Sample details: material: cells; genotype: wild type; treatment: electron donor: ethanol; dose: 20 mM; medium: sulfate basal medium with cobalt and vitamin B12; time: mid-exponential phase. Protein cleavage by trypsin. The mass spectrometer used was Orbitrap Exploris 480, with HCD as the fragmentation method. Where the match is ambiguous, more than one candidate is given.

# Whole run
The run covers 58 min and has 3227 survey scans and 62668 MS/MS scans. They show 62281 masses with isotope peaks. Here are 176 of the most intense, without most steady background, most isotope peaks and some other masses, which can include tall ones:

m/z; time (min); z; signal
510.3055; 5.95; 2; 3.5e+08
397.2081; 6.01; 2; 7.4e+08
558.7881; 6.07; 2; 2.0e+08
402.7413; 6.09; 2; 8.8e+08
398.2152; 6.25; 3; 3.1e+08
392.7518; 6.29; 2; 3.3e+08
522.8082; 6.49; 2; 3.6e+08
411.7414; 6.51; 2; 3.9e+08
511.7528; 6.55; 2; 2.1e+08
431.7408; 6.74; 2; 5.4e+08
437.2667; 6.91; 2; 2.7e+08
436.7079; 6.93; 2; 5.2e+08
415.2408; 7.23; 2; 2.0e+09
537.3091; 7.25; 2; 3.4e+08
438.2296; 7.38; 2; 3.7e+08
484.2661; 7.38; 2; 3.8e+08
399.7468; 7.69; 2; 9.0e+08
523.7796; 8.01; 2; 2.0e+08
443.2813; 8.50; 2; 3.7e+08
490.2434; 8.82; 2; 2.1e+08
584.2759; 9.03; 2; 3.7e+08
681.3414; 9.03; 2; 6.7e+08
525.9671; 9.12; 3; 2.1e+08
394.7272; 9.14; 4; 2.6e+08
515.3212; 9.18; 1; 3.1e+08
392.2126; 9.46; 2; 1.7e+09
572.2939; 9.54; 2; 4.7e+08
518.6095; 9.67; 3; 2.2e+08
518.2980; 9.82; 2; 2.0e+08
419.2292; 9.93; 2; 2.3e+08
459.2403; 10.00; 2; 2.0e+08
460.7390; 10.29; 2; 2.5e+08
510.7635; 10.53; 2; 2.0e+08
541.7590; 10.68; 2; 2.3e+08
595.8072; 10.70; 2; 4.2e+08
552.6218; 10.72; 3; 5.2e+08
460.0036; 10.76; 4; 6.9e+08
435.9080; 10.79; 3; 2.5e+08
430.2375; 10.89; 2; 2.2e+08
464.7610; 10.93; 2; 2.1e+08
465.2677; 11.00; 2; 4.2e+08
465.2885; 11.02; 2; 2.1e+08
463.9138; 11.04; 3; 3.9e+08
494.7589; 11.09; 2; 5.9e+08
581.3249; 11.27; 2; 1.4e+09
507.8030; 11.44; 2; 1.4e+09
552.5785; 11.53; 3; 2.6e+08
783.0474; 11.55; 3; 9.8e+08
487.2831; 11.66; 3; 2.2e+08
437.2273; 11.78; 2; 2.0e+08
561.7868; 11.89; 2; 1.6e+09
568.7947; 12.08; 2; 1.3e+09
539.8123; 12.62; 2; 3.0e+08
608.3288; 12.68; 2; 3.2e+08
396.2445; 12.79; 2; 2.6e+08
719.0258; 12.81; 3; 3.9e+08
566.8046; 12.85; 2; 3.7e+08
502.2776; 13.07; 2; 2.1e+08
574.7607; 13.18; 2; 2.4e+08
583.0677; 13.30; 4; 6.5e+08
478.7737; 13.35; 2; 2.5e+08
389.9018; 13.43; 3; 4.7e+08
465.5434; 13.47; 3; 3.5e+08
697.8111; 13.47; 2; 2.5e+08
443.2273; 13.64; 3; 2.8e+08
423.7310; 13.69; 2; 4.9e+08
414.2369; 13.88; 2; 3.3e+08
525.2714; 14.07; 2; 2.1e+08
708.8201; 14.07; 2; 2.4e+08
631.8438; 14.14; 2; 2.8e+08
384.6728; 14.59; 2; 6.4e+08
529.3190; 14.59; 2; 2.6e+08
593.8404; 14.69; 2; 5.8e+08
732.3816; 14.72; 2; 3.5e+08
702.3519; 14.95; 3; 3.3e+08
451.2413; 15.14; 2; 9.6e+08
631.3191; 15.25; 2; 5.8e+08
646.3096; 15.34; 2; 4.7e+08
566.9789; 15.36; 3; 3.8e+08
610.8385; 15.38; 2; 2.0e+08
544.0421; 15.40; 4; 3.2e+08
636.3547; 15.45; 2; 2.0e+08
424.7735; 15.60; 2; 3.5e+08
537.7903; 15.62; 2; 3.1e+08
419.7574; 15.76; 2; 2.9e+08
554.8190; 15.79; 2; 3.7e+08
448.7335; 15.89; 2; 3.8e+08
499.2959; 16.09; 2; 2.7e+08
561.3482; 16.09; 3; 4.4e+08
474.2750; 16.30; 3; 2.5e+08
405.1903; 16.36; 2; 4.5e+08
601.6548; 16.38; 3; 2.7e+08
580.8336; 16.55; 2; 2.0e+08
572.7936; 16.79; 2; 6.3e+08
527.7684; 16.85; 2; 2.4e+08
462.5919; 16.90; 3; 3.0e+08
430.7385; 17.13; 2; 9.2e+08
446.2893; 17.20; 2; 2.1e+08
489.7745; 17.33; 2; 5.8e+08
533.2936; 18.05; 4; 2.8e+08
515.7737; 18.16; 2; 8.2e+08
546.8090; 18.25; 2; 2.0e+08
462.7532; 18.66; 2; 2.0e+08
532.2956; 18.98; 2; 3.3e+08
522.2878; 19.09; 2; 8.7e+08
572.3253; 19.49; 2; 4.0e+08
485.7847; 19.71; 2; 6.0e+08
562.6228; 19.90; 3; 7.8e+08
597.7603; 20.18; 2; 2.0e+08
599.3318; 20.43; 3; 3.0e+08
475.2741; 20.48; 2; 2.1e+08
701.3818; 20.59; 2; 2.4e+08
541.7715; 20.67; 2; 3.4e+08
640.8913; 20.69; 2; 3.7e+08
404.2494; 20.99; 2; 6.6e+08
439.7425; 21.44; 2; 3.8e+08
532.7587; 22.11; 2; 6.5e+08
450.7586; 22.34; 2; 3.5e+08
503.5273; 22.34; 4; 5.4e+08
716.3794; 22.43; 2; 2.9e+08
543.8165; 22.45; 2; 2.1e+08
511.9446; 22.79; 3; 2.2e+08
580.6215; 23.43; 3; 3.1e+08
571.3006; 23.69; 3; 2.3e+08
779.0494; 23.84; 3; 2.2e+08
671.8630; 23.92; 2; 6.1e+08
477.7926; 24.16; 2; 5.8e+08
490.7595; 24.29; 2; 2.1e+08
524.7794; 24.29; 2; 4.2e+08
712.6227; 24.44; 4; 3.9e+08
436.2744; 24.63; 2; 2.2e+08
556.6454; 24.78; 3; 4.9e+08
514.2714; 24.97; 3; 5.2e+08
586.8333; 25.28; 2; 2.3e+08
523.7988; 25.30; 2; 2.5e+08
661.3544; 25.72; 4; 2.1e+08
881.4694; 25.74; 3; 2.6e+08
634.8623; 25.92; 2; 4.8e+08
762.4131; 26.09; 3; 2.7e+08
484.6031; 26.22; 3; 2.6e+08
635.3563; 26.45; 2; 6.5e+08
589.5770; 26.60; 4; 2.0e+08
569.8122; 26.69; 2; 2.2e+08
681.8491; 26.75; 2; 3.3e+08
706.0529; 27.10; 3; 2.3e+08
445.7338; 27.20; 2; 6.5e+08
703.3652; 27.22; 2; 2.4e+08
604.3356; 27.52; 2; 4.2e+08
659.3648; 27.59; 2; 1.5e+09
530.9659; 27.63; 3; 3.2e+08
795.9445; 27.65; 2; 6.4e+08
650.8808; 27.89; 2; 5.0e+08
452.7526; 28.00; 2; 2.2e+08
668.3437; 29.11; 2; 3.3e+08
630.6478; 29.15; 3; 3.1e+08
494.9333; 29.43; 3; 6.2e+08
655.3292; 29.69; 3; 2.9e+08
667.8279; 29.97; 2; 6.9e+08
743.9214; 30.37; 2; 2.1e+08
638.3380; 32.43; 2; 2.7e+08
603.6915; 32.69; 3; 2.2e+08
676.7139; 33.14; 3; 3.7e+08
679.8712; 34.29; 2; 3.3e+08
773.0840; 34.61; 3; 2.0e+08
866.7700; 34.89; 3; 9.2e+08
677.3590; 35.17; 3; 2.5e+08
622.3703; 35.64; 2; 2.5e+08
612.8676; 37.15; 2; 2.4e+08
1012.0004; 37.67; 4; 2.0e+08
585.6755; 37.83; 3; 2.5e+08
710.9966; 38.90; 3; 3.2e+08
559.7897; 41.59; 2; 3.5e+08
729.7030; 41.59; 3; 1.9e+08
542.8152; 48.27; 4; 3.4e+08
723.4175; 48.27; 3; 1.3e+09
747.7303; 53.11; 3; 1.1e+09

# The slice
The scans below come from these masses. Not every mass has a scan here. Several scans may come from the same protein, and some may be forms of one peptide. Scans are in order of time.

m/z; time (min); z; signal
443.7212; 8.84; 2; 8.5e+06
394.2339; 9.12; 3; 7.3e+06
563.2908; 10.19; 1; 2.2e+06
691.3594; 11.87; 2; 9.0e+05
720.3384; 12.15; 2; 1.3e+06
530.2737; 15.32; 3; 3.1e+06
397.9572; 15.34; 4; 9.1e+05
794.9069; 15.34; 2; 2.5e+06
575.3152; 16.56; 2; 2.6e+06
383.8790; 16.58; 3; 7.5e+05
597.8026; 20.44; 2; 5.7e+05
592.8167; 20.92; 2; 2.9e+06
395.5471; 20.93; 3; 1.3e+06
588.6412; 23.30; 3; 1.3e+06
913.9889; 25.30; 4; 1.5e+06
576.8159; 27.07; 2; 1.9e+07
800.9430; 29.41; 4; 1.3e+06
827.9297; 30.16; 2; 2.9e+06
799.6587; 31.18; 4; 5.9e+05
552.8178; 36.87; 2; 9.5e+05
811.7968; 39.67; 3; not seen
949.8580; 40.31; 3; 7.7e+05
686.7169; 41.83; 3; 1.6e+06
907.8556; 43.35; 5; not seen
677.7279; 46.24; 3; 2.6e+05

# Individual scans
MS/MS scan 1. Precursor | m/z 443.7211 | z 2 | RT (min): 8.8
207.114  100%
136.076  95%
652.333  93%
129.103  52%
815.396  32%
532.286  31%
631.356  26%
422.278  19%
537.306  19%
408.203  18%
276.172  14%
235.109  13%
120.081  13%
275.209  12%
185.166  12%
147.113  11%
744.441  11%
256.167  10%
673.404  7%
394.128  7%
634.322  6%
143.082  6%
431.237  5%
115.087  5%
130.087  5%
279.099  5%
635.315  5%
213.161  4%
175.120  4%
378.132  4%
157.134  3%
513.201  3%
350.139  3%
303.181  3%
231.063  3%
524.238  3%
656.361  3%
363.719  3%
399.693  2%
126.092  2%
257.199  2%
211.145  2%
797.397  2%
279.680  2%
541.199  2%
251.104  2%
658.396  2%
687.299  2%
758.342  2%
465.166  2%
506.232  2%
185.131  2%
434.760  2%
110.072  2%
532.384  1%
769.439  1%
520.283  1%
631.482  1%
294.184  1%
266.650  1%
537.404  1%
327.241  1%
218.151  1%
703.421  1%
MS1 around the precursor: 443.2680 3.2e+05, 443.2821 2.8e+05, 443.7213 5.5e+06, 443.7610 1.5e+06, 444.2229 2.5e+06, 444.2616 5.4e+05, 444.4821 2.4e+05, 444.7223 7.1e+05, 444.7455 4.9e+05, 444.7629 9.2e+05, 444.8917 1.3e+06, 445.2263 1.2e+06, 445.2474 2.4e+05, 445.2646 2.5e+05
Proposed peptide: AYDDFKK - firm
From: Outer membrane protein assembly factor BamA (bamA, A0A4P6HHS7, Solidesulfovibrio carbinolicus)
Ions assigned: 147.11 [y1+] | 275.21 [y2+] | 422.28 [y3+] | 537.31 [y4+] | 652.33 [y5+] | 815.40 [y6+] | 408.20 [y6++] | 235.11 [b2+] | 350.14 [b3+] | 465.17 [b4+] | 129.10 [y1-H2O+] | 130.09 [y1-NH3+] | 257.20 [y2-H2O+] | 520.28 [y4-NH3+] | 634.32 [y5-H2O+] | 399.69 [y6-NH3++] | 207.11 [a2+] | 231.06 [DD internal] | 251.10 [YD-CO internal] | 276.17 [FK internal] | 279.10 [YD internal] | 378.13 [DDF internal] | 394.13 [YDD internal] | 541.20 [YDDF internal] | 120.08 [immonium F] | 136.08 [immonium Y]

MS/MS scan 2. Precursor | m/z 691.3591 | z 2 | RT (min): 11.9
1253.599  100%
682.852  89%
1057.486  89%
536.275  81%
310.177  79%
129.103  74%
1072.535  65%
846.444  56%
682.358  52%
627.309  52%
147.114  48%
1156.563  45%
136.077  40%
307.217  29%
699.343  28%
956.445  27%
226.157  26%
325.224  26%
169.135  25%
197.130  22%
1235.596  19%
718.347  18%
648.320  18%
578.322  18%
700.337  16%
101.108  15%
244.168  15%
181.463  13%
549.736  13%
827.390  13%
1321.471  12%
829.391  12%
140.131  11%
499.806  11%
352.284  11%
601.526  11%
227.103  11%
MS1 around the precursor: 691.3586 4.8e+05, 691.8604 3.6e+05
Proposed peptide: KPVTEQYPEYK - firm
From: NADH-quinone oxidoreductase subunit I (nuoI, A0A4P6HNV3, Solidesulfovibrio carbinolicus)
Ions assigned: 147.11 [y1+] | 310.18 [y2+] | 536.28 [y4+] | 699.34 [y5+] | 827.39 [y6+] | 956.45 [y7+] | 1057.49 [y8+] | 1156.56 [y9+] | 1253.60 [y10+] | 627.31 [y10++] | 226.16 [b2+] | 325.22 [b3+] | 846.44 [b7+] | 1072.54 [b9+] | 1235.60 [b10+] | 129.10 [y1-H2O+] | 307.22 [b3-H2O+] | 101.11 [a1+] | 682.36 [parent-H2O++] | 682.85 [parent-NH3++] | 169.14 [PV-CO internal] | 197.13 [PV internal] | 227.10 [PE internal] | 718.35 [PVTEQY internal] | 136.08 [immonium Y]

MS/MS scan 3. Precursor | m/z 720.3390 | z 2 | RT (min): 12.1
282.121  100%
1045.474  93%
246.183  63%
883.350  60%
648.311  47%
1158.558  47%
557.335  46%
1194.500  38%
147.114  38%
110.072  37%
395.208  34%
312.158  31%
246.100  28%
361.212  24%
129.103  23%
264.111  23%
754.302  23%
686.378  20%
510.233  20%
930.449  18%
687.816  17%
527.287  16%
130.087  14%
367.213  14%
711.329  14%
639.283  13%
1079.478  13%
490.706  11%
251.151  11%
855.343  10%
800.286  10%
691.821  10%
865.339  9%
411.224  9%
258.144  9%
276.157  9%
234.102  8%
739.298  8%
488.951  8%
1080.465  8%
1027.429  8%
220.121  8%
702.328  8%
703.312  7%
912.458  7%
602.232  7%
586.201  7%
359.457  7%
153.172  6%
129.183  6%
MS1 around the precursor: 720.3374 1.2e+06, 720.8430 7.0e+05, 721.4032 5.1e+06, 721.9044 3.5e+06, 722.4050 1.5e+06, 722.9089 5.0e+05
Proposed peptide: GSHIDEDEPVDVK - firm
From: NADH-quinone oxidoreductase subunit I (nuoI, A0A4P6HNV3, Solidesulfovibrio carbinolicus)
Ions assigned: 147.11 [y1+] | 246.18 [y2+] | 361.21 [y3+] | 557.34 [y5+] | 686.38 [y6+] | 930.45 [y8+] | 1045.47 [y9+] | 1158.56 [y10+] | 648.31 [y11++] | 691.82 [y12++] | 282.12 [b3+] | 395.21 [b4+] | 510.23 [b5+] | 639.28 [b6+] | 754.30 [b7+] | 883.35 [b8+] | 490.71 [b9++] | 1079.48 [b10+] | 1194.50 [b11+] | 129.10 [y1-H2O+] | 130.09 [y1-NH3+] | 264.11 [b3-H2O+] | 865.34 [b8-H2O+] | 367.21 [a4+] | 711.33 [parent-H2O++] | 251.15 [HI internal] | 312.16 [PVD internal] | 411.22 [PVDV internal] | 110.07 [immonium H]

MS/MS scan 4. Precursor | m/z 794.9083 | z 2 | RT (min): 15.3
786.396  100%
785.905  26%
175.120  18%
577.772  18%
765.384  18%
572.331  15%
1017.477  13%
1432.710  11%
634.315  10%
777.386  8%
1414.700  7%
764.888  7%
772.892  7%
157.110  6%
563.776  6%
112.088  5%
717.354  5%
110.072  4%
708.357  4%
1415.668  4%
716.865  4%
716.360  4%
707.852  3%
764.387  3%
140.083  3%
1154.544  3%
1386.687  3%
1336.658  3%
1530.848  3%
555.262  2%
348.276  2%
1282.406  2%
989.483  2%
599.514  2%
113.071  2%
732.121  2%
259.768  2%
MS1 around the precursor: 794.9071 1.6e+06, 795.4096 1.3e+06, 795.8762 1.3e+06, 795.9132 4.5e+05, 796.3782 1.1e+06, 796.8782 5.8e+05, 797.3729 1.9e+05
Proposed peptide: RPGNYQATEHLFR - firm
From: MBL fold metallo-hydrolase (C3Y92_04225, A0A4P6HKR1, Solidesulfovibrio carbinolicus)
Ions assigned: 175.12 [y1+] | 572.33 [y4+] | 1432.71 [y12+] | 716.87 [y12++] | 716.36 [b6+] | 1017.48 [b9+] | 1154.54 [b10+] | 577.77 [b10++] | 634.32 [b11++] | 1414.70 [b12+] | 707.85 [b12++] | 157.11 [y1-H2O+] | 1415.67 [y12-NH3+] | 708.36 [y12-NH3++] | 989.48 [a9+] | 785.91 [parent-H2O++] | 786.40 [parent-NH3++] | 110.07 [immonium H] | 112.09 [immonium R-NH3]

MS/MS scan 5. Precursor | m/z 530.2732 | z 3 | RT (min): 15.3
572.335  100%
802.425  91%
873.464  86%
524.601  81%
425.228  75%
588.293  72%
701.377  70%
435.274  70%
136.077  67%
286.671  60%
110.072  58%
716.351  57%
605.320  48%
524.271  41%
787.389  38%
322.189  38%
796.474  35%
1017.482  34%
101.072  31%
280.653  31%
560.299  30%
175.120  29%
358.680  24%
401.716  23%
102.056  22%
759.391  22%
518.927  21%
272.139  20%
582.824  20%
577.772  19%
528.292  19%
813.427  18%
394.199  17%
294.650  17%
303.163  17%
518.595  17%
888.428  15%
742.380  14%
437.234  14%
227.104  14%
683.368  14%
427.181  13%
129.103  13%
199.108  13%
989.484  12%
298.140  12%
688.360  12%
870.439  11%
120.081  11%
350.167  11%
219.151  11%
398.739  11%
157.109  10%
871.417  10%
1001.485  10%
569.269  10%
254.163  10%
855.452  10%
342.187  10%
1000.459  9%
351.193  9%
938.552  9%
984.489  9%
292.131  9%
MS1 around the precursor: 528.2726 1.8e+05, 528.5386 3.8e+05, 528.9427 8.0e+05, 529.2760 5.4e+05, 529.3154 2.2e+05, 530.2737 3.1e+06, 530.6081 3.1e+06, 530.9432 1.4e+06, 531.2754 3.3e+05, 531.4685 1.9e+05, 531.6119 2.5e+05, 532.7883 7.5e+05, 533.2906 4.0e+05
Same neutral mass as scan 4, at another charge and at about the same time. The peaks in common include that scan's b6+, b9+, b10++, y1+ and y4+.
Proposed peptide: RPGNYQATEHLFR - firm
From: MBL fold metallo-hydrolase (C3Y92_04225, A0A4P6HKR1, Solidesulfovibrio carbinolicus)
Ions assigned: 175.12 [y1+] | 322.19 [y2+] | 435.27 [y3+] | 572.34 [y4+] | 286.67 [y4++] | 701.38 [y5+] | 351.19 [y5++] | 802.43 [y6+] | 401.72 [y6++] | 873.46 [y7+] | 437.23 [y7++] | 254.16 [b2+] | 425.23 [b4+] | 588.29 [b5+] | 294.65 [b5++] | 716.35 [b6+] | 358.68 [b6++] | 787.39 [b7+] | 394.20 [b7++] | 1017.48 [b9+] | 577.77 [b10++] | 157.11 [y1-H2O+] | 683.37 [y5-H2O+] | 342.19 [y5-H2O++] | 855.45 [y7-H2O+] | 984.49 [y8-NH3+] | 350.17 [b6-NH3++] | 871.42 [b8-NH3+] | 1000.46 [b9-NH3+] | 560.30 [a5+] | 688.36 [a6+] | 759.39 [a7+] | 989.48 [a9+] | 524.27 [parent-H2O+++] | 524.60 [parent-NH3+++] | 292.13 [YQ internal] | 101.07 [immonium Q] | 102.06 [immonium E] | 110.07 [immonium H] | 120.08 [immonium F] | 136.08 [immonium Y]

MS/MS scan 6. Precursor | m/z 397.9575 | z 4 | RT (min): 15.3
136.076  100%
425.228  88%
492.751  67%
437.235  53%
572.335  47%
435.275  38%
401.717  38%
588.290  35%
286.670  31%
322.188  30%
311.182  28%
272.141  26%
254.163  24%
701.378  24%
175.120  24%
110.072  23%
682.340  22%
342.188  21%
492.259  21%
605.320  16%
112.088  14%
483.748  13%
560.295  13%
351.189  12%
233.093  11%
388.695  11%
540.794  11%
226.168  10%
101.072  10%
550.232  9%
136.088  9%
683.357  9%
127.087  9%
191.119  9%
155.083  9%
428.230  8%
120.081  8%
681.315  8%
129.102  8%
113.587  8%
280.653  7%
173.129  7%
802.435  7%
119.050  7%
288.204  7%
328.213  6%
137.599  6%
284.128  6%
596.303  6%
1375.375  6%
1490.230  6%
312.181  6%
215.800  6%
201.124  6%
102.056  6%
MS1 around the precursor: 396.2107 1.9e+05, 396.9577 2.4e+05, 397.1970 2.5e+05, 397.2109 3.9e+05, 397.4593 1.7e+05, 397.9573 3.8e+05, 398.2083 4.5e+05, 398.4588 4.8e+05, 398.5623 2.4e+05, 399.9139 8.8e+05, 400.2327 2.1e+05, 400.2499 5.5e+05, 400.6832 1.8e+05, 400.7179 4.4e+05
Same neutral mass as scan 5, in a different charge state and at about the same time. The peaks in common include scan 5's y2+, y3+, y4+, y4++, y5+, y5++, y6++ and y7++.
Proposed peptide: RPGNYQATEHLFR - firm
From: MBL fold metallo-hydrolase (C3Y92_04225, A0A4P6HKR1, Solidesulfovibrio carbinolicus)
Ions assigned: 175.12 [y1+] | 322.19 [y2+] | 435.28 [y3+] | 572.34 [y4+] | 286.67 [y4++] | 701.38 [y5+] | 351.19 [y5++] | 401.72 [y6++] | 437.24 [y7++] | 254.16 [b2+] | 311.18 [b3+] | 425.23 [b4+] | 588.29 [b5+] | 342.19 [y5-H2O++] | 428.23 [y7-H2O++] | 492.26 [y8-H2O++] | 492.75 [y8-NH3++] | 226.17 [a2+] | 560.30 [a5+] | 127.09 [PG-CO internal] | 155.08 [PG internal] | 101.07 [immonium Q] | 102.06 [immonium E] | 110.07 [immonium H] | 112.09 [immonium R-NH3] | 120.08 [immonium F] | 136.08 [immonium Y]

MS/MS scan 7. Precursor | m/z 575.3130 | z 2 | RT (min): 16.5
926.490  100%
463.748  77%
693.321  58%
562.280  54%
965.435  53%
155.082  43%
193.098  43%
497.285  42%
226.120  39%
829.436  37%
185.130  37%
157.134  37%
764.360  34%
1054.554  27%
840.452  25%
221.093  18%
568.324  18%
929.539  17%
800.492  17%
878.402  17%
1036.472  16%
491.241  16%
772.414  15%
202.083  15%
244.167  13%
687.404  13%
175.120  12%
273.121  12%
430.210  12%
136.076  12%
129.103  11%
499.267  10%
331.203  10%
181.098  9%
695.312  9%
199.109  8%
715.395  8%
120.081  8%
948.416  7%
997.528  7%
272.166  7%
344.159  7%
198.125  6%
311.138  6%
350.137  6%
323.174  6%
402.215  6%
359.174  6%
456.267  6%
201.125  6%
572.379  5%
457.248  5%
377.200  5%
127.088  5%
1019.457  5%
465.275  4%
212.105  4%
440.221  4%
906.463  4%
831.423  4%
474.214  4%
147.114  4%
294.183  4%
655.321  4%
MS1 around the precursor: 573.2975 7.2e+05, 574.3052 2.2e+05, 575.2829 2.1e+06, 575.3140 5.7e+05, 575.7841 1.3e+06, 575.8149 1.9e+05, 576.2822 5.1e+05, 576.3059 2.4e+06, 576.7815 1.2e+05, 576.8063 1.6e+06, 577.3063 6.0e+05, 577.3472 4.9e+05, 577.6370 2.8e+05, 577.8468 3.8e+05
Proposed peptide: GYELDKISPK - firm
From: Outer membrane protein assembly factor BamA (bamA, A0A4P6HHS7, Solidesulfovibrio carbinolicus)
Ions assigned: 147.11 [y1+] | 244.17 [y2+] | 331.20 [y3+] | 572.38 [y5+] | 687.40 [y6+] | 800.49 [y7+] | 929.54 [y8+] | 465.28 [y8++] | 221.09 [b2+] | 350.14 [b3+] | 906.46 [b8+] | 129.10 [y1-H2O+] | 456.27 [y8-H2O++] | 193.10 [a2+] | 136.08 [immonium Y]
Looks chimeric with: LASNAMANAMR, charge 2, m/z 575.28; its peaks: 175.12 [y1+] | 185.13 [b2+] | 377.20 [y3+] | 491.24 [y4+] | 562.28 [y5+] | 693.32 [y6+] | 764.36 [y7+] | 878.40 [y8+] | 965.44 [y9+] | 1036.47 [y10+]

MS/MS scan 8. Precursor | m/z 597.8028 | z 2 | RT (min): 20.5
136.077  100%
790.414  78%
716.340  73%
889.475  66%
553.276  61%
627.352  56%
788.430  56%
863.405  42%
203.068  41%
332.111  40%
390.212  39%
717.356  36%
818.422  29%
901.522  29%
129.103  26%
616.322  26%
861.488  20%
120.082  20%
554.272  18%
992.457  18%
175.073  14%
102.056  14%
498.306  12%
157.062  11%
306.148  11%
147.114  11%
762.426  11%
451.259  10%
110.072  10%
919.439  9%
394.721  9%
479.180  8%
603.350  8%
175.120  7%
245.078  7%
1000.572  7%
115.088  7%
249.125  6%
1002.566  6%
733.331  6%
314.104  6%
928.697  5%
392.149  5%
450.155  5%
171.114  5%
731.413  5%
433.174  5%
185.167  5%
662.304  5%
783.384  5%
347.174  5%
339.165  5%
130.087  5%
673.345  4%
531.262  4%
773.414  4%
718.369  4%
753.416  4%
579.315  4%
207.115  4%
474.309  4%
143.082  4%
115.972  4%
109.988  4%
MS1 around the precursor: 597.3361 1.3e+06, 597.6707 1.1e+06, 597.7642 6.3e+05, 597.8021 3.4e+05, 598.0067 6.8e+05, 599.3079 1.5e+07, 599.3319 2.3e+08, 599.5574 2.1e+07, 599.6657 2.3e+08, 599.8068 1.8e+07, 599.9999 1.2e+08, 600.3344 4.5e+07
Proposed peptide: AAYATTPSAWR - tentative
From: AraC family transcriptional regulator (C3Y92_12230, A0A4P6HMK0, Solidesulfovibrio carbinolicus), if the peptide is right
Ions assigned: 175.12 [y1+] | 616.32 [y5+] | 818.42 [y7+] | 143.08 [b2+] | 306.15 [b3+] | 553.28 [y10-H2O++] | 115.09 [a2+] | 136.08 [immonium Y]
Looks chimeric with: RLLDEYVIGQEQAKK, charge 3, m/z 597.34; its peaks: 147.11 [y1+] | 474.31 [y4+] | 498.31 [b4+] | 603.35 [y5+] | 627.35 [b5+] | 731.41 [y6+] | 788.43 [y7+] | 790.41 [b6+] | 901.52 [y8+] | 1002.57 [b8+]

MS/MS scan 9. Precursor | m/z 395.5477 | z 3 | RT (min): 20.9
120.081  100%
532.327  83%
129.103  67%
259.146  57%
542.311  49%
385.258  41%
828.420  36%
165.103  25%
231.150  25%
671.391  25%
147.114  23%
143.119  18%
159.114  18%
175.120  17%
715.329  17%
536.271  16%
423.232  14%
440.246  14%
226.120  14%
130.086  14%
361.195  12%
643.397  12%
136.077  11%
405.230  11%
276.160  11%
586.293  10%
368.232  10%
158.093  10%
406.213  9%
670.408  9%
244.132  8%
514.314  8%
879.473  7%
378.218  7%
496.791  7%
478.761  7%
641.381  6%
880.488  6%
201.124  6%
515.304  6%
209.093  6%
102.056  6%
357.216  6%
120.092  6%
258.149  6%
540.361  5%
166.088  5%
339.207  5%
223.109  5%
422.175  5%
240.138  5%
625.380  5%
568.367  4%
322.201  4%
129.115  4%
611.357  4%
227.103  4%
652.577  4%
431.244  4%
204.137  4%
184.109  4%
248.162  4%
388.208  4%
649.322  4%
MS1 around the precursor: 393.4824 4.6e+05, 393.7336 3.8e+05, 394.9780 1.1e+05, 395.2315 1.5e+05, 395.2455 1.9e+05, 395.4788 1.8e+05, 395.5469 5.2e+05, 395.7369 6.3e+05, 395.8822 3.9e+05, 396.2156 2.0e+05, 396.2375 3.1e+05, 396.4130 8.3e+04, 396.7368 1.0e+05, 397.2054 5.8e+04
Proposed peptide: LDKLEYFEK - firm
From: Outer membrane protein assembly factor BamA (bamA, A0A4P6HHS7, Solidesulfovibrio carbinolicus)
Ions assigned: 147.11 [y1+] | 276.16 [y2+] | 423.23 [y3+] | 586.29 [y4+] | 715.33 [y5+] | 828.42 [y6+] | 478.76 [y7++] | 536.27 [y8++] | 357.22 [b3+] | 129.10 [y1-H2O+] | 130.09 [y1-NH3+] | 258.15 [y2-H2O+] | 339.21 [b3-H2O+] | 201.12 [a2+] | 102.06 [immonium E] | 120.08 [immonium F] | 136.08 [immonium Y]

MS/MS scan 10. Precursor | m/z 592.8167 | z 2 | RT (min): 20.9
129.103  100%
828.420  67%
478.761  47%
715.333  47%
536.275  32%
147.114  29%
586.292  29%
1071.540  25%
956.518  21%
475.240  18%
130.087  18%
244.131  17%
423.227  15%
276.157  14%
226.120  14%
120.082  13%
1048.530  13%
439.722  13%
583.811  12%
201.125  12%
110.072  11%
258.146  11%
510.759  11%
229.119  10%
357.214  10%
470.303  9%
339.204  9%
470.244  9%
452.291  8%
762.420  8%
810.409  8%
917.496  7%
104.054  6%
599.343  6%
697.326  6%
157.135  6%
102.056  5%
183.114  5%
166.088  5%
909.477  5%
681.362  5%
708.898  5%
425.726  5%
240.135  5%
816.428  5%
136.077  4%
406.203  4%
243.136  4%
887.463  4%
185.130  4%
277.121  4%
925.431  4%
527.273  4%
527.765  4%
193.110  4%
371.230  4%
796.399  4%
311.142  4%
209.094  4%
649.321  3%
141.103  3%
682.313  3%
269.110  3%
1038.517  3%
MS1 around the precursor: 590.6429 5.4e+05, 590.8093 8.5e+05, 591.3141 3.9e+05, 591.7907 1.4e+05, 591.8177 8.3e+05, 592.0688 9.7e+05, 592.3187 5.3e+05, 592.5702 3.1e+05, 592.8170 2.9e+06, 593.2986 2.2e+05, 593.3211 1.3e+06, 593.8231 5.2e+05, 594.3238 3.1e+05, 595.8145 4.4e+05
The same neutral mass as scan 9, in a different charge state and at about the same time. The peaks in common include scan 9's y1+, y2+, y3+, y4+, y5+, y6+, y7++ and y8++.
Proposed peptide: LDKLEYFEK - firm
From: Outer membrane protein assembly factor BamA (bamA, A0A4P6HHS7, Solidesulfovibrio carbinolicus)
Ions assigned: 147.11 [y1+] | 276.16 [y2+] | 423.23 [y3+] | 586.29 [y4+] | 715.33 [y5+] | 828.42 [y6+] | 956.52 [y7+] | 478.76 [y7++] | 1071.54 [y8+] | 536.28 [y8++] | 229.12 [b2+] | 357.21 [b3+] | 470.30 [b4+] | 599.34 [b5+] | 909.48 [b7+] | 1038.52 [b8+] | 129.10 [y1-H2O+] | 130.09 [y1-NH3+] | 258.15 [y2-H2O+] | 406.20 [y3-NH3+] | 697.33 [y5-H2O+] | 810.41 [y6-H2O+] | 470.24 [y7-NH3++] | 527.27 [y8-H2O++] | 527.77 [y8-NH3++] | 339.20 [b3-H2O+] | 452.29 [b4-H2O+] | 510.76 [b8-H2O++] | 201.13 [a2+] | 583.81 [parent-H2O++] | 243.14 [LE internal] | 244.13 [DK internal] | 277.12 [FE internal] | 311.14 [YF internal] | 371.23 [KLE internal] | 102.06 [immonium E] | 120.08 [immonium F] | 136.08 [immonium Y]

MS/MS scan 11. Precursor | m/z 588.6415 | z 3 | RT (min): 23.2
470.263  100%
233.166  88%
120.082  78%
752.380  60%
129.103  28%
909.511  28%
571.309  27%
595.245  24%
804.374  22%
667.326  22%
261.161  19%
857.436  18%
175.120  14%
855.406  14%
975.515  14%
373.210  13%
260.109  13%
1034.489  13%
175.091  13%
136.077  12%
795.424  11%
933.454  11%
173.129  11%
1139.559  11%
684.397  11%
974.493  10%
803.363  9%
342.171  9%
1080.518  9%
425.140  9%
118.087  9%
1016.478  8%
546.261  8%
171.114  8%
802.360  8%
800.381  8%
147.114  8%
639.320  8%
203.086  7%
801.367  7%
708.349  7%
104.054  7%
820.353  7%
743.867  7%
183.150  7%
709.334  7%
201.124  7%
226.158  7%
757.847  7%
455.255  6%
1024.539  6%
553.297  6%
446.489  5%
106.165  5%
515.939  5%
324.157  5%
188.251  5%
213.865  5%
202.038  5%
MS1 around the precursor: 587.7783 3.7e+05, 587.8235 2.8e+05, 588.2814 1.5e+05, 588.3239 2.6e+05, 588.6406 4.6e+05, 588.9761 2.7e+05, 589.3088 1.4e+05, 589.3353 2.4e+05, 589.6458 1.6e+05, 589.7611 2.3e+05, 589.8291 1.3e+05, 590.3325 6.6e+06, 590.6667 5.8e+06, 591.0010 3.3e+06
Proposed peptide: FIGIGHDDPQITPPEK - firm
From: AraC family transcriptional regulator (C3Y92_12230, A0A4P6HMK0, Solidesulfovibrio carbinolicus)
Ions assigned: 147.11 [y1+] | 373.21 [y3+] | 470.26 [y4+] | 571.31 [y5+] | 684.40 [y6+] | 909.51 [y8+] | 455.26 [y8++] | 1024.54 [y9+] | 1139.56 [y10+] | 667.33 [y12++] | 752.38 [y14++] | 261.16 [b2+] | 855.41 [b8+] | 1080.52 [b10+] | 129.10 [y1-H2O+] | 553.30 [y5-H2O+] | 795.42 [y7-NH3+] | 743.87 [y14-NH3++] | 639.32 [b12-NH3++] | 233.17 [a2+] | 171.11 [IG internal] | 324.16 [PPE internal] | 120.08 [immonium F]

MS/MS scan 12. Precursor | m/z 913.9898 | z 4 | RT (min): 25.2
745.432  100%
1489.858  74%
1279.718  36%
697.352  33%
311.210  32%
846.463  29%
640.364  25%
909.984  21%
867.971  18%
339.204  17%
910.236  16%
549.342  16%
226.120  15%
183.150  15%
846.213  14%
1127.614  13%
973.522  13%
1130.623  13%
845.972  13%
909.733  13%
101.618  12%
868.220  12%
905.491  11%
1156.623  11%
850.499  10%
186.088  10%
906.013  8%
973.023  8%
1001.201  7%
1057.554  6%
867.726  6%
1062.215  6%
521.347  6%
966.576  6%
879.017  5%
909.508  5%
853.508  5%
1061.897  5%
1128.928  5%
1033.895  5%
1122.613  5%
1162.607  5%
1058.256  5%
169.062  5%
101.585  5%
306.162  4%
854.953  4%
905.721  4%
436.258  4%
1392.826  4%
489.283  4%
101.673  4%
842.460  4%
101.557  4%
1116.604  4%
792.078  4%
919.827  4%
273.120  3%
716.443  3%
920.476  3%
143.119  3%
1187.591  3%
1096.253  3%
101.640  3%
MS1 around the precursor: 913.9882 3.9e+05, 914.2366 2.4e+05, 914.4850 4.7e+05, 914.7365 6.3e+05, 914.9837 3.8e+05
Proposed peptide: unknown

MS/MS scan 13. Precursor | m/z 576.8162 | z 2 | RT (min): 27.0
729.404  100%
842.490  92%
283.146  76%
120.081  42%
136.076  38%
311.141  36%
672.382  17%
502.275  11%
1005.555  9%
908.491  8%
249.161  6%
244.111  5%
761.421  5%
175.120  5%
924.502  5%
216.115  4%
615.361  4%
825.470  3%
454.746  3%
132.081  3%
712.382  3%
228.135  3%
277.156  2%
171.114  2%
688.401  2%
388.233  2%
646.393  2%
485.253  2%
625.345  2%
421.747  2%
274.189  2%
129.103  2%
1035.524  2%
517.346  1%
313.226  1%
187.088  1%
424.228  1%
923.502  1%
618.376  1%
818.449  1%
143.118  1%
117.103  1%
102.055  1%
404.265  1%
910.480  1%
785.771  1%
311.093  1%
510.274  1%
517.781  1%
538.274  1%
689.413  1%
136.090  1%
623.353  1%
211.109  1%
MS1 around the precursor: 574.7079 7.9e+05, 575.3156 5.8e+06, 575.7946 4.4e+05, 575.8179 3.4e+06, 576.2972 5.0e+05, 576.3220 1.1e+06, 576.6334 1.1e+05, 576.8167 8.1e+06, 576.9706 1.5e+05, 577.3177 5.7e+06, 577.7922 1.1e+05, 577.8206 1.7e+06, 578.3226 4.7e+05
Proposed peptide: FYLGGINNVR - firm
From: Outer membrane protein assembly factor BamA (bamA, A0A4P6HHS7, Solidesulfovibrio carbinolicus)
Ions assigned: 175.12 [y1+] | 274.19 [y2+] | 388.23 [y3+] | 502.28 [y4+] | 615.36 [y5+] | 672.38 [y6+] | 729.40 [y7+] | 842.49 [y8+] | 421.75 [y8++] | 1005.56 [y9+] | 311.14 [b2+] | 424.23 [b3+] | 538.27 [b5+] | 485.25 [y4-NH3+] | 712.38 [y7-NH3+] | 825.47 [y8-NH3+] | 283.15 [a2+] | 510.27 [a5+] | 143.12 [LG-CO internal] | 171.11 [LG internal] | 228.14 [IN internal] | 249.16 [YL-CO internal] | 277.16 [YL internal] | 120.08 [immonium F] | 136.08 [immonium Y]

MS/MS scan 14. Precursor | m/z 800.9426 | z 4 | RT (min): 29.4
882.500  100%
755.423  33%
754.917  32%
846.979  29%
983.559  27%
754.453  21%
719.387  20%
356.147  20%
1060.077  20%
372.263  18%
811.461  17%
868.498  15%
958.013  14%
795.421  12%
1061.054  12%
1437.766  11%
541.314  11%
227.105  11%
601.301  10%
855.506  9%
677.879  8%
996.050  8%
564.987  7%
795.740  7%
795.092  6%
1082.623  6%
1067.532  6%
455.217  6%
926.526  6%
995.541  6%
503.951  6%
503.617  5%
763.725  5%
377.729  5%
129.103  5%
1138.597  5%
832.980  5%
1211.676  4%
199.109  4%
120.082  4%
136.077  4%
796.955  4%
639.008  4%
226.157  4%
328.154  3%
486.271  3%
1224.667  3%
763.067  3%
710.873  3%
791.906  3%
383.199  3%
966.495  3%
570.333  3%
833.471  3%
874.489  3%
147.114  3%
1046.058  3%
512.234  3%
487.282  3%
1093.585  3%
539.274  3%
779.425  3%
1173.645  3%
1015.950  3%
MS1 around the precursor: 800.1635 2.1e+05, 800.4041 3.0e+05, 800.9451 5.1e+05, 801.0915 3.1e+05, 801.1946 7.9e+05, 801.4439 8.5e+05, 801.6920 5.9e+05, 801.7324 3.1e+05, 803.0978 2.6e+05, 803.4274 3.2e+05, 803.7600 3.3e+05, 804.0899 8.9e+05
Proposed peptide: no peptide assigned

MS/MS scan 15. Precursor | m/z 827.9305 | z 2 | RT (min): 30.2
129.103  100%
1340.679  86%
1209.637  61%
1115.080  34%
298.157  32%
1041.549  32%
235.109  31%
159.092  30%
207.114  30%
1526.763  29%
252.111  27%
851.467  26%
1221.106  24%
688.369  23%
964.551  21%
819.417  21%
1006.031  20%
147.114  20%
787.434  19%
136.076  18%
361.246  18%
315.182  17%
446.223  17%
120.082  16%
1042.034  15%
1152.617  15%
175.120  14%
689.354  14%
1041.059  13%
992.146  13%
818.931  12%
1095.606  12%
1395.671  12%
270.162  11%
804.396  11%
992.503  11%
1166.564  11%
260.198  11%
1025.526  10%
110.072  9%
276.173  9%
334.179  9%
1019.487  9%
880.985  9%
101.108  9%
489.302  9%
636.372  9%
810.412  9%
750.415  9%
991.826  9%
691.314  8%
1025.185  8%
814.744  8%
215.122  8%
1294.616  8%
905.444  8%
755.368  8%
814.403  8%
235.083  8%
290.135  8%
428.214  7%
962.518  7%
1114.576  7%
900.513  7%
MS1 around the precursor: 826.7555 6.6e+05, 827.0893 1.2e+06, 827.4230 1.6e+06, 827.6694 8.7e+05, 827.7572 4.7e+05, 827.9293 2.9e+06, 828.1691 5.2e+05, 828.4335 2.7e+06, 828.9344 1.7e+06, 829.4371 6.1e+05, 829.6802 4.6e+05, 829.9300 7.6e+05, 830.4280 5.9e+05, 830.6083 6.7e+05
Proposed peptide: none found

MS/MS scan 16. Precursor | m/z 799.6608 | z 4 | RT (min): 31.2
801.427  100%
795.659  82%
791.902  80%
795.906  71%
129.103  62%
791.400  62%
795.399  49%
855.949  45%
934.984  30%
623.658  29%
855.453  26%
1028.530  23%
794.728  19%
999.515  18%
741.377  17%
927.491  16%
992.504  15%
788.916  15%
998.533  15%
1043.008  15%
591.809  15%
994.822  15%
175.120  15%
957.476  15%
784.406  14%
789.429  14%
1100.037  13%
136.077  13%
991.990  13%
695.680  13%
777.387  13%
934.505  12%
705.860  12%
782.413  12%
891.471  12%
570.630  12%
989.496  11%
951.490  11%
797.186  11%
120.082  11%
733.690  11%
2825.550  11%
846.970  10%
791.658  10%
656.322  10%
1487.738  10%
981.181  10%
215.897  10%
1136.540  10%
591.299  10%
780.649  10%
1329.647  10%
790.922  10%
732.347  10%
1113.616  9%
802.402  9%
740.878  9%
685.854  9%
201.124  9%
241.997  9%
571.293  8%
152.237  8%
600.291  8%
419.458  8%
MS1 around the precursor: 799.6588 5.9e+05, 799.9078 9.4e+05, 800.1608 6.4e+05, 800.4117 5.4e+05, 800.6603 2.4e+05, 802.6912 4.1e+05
Proposed peptide: unidentified

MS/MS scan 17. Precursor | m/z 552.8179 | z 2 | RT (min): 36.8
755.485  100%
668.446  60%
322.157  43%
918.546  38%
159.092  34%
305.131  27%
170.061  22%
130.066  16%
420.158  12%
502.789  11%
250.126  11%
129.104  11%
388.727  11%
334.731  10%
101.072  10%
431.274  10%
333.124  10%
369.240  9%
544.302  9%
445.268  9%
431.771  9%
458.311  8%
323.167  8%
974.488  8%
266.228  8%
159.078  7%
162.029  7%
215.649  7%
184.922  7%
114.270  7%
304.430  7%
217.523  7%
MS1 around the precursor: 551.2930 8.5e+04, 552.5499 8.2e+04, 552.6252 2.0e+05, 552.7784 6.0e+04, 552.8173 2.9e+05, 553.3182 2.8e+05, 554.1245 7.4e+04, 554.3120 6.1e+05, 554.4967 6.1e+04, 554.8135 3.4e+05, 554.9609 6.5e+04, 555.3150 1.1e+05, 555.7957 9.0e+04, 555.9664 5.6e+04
Proposed peptide: WYSPLGLIR - firm
From: Outer membrane protein assembly factor BamA (bamA, A0A4P6HHS7, Solidesulfovibrio carbinolicus)
Ions assigned: 458.31 [y4+] | 668.45 [y6+] | 334.73 [y6++] | 755.49 [y7+] | 918.55 [y8+] | 369.24 [y7-H2O++] | 322.16 [a2+] | 544.30 [parent-NH3++] | 159.09 [immonium W]

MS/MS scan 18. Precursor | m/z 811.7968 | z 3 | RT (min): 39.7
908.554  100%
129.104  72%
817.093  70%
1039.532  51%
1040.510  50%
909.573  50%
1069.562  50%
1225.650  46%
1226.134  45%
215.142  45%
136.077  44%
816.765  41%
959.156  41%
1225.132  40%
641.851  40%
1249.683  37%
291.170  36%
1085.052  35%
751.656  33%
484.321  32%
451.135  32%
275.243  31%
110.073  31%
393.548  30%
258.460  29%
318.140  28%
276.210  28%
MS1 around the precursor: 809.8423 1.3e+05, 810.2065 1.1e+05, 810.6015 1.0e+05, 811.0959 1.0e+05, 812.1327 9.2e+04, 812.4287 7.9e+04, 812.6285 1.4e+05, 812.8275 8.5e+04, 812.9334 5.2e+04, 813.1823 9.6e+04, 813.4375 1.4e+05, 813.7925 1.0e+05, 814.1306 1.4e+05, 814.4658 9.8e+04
Proposed peptide: unidentified

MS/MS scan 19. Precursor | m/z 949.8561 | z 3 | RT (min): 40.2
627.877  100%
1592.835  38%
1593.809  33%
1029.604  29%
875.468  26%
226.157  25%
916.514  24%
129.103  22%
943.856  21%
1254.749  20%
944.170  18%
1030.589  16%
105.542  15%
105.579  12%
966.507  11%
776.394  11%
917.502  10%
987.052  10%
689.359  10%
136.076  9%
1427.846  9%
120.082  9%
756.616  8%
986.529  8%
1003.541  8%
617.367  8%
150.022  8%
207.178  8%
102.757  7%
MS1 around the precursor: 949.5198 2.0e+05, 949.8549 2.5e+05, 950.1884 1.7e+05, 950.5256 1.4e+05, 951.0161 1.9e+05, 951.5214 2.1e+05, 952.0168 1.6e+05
Proposed peptide: unassigned

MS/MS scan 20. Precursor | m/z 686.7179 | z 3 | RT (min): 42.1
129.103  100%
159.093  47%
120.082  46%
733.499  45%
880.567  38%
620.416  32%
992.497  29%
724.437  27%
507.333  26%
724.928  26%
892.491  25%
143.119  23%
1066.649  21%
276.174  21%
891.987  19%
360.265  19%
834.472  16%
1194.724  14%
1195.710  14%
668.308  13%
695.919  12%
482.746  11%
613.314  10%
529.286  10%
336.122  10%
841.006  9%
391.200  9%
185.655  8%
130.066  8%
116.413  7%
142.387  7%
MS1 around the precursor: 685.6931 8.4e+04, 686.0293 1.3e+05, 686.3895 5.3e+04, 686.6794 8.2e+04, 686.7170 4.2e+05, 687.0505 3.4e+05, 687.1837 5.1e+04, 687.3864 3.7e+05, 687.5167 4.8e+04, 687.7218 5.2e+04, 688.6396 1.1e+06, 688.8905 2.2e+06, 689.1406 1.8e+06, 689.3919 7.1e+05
Proposed peptide: unknown

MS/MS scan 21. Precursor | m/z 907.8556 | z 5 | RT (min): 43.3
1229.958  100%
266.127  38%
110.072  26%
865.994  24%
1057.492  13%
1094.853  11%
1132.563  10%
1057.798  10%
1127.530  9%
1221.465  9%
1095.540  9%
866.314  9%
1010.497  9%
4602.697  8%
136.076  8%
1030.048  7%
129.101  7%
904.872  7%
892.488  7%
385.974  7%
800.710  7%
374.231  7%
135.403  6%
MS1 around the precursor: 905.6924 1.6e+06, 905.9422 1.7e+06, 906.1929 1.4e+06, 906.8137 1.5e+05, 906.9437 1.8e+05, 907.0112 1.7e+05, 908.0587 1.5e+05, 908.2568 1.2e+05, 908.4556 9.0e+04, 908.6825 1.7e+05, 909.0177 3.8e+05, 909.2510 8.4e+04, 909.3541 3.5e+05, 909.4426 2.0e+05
Proposed peptide: unidentified

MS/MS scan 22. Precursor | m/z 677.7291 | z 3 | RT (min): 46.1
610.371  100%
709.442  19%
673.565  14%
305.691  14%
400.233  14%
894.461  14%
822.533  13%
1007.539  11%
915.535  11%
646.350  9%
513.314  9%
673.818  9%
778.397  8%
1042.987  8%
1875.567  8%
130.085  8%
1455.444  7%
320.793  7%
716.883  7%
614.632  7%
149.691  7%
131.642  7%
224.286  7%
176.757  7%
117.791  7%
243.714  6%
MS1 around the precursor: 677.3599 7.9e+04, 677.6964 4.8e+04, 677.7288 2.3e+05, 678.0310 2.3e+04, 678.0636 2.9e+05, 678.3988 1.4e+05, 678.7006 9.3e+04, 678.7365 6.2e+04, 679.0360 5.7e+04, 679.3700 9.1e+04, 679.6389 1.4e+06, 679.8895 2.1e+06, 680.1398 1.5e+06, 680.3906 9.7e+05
Proposed peptide: TTPPDQLLTEILVPIGPAR - good
From: AraC family transcriptional regulator (C3Y92_12230, A0A4P6HMK0, Solidesulfovibrio carbinolicus)
Ions assigned: 400.23 [y4+] | 513.31 [y5+] | 610.37 [y6+] | 305.69 [y6++] | 709.44 [y7+] | 822.53 [y8+]

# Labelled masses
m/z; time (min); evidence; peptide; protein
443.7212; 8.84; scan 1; AYDDFKK; bamA
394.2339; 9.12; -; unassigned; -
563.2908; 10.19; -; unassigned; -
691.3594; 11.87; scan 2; KPVTEQYPEYK; nuoI
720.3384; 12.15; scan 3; GSHIDEDEPVDVK; nuoI
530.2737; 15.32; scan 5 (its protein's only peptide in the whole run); RPGNYQATEHLFR; MBL fold metallo-hydrolase (A0A4P6HKR1) (rests on one peptide)
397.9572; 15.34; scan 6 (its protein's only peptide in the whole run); RPGNYQATEHLFR; MBL fold metallo-hydrolase (A0A4P6HKR1) (rests on one peptide)
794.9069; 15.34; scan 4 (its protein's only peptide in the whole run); RPGNYQATEHLFR; MBL fold metallo-hydrolase (A0A4P6HKR1) (rests on one peptide)
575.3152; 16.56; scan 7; GYELDKISPK; bamA
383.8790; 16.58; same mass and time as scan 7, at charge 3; GYELDKISPK; bamA
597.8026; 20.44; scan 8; AAYATTPSAWR (uncertain); AraC family transcriptional regulator (A0A4P6HMK0), if the peptide is right
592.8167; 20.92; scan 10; LDKLEYFEK; bamA
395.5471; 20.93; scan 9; LDKLEYFEK; bamA
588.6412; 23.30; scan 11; FIGIGHDDPQITPPEK; AraC family transcriptional regulator (A0A4P6HMK0)
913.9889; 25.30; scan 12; unassigned; -
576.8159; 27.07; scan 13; FYLGGINNVR; bamA
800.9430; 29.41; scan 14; unassigned; -
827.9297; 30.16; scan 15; unassigned; -
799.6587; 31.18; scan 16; unassigned; -
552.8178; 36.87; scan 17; WYSPLGLIR; bamA
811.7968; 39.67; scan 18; unassigned; -
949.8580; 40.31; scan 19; unassigned; -
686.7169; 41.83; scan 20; unassigned; -
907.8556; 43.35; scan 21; unassigned; -
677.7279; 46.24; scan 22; TTPPDQLLTEILVPIGPAR; AraC family transcriptional regulator (A0A4P6HMK0)

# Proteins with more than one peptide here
- Scans 1, 7, 9, 10, 13 and 17: 5 peptides of Outer membrane protein assembly factor BamA (bamA, A0A4P6HHS7, Solidesulfovibrio carbinolicus). These scans cover residues 526-534, 631-637, 770-789 and 851-859 of its 886 residues.
- Scans 2 and 3: 2 peptides of NADH-quinone oxidoreductase subunit I (nuoI, A0A4P6HNV3, Solidesulfovibrio carbinolicus). These scans cover residues 33-43 and 169-181 of its 185 residues.
- Scans 11 and 22: 2 peptides of AraC family transcriptional regulator (C3Y92_12230, A0A4P6HMK0, Solidesulfovibrio carbinolicus). These scans cover residues 184-199 and 274-292 of its 292 residues. Scan 8 may belong here too.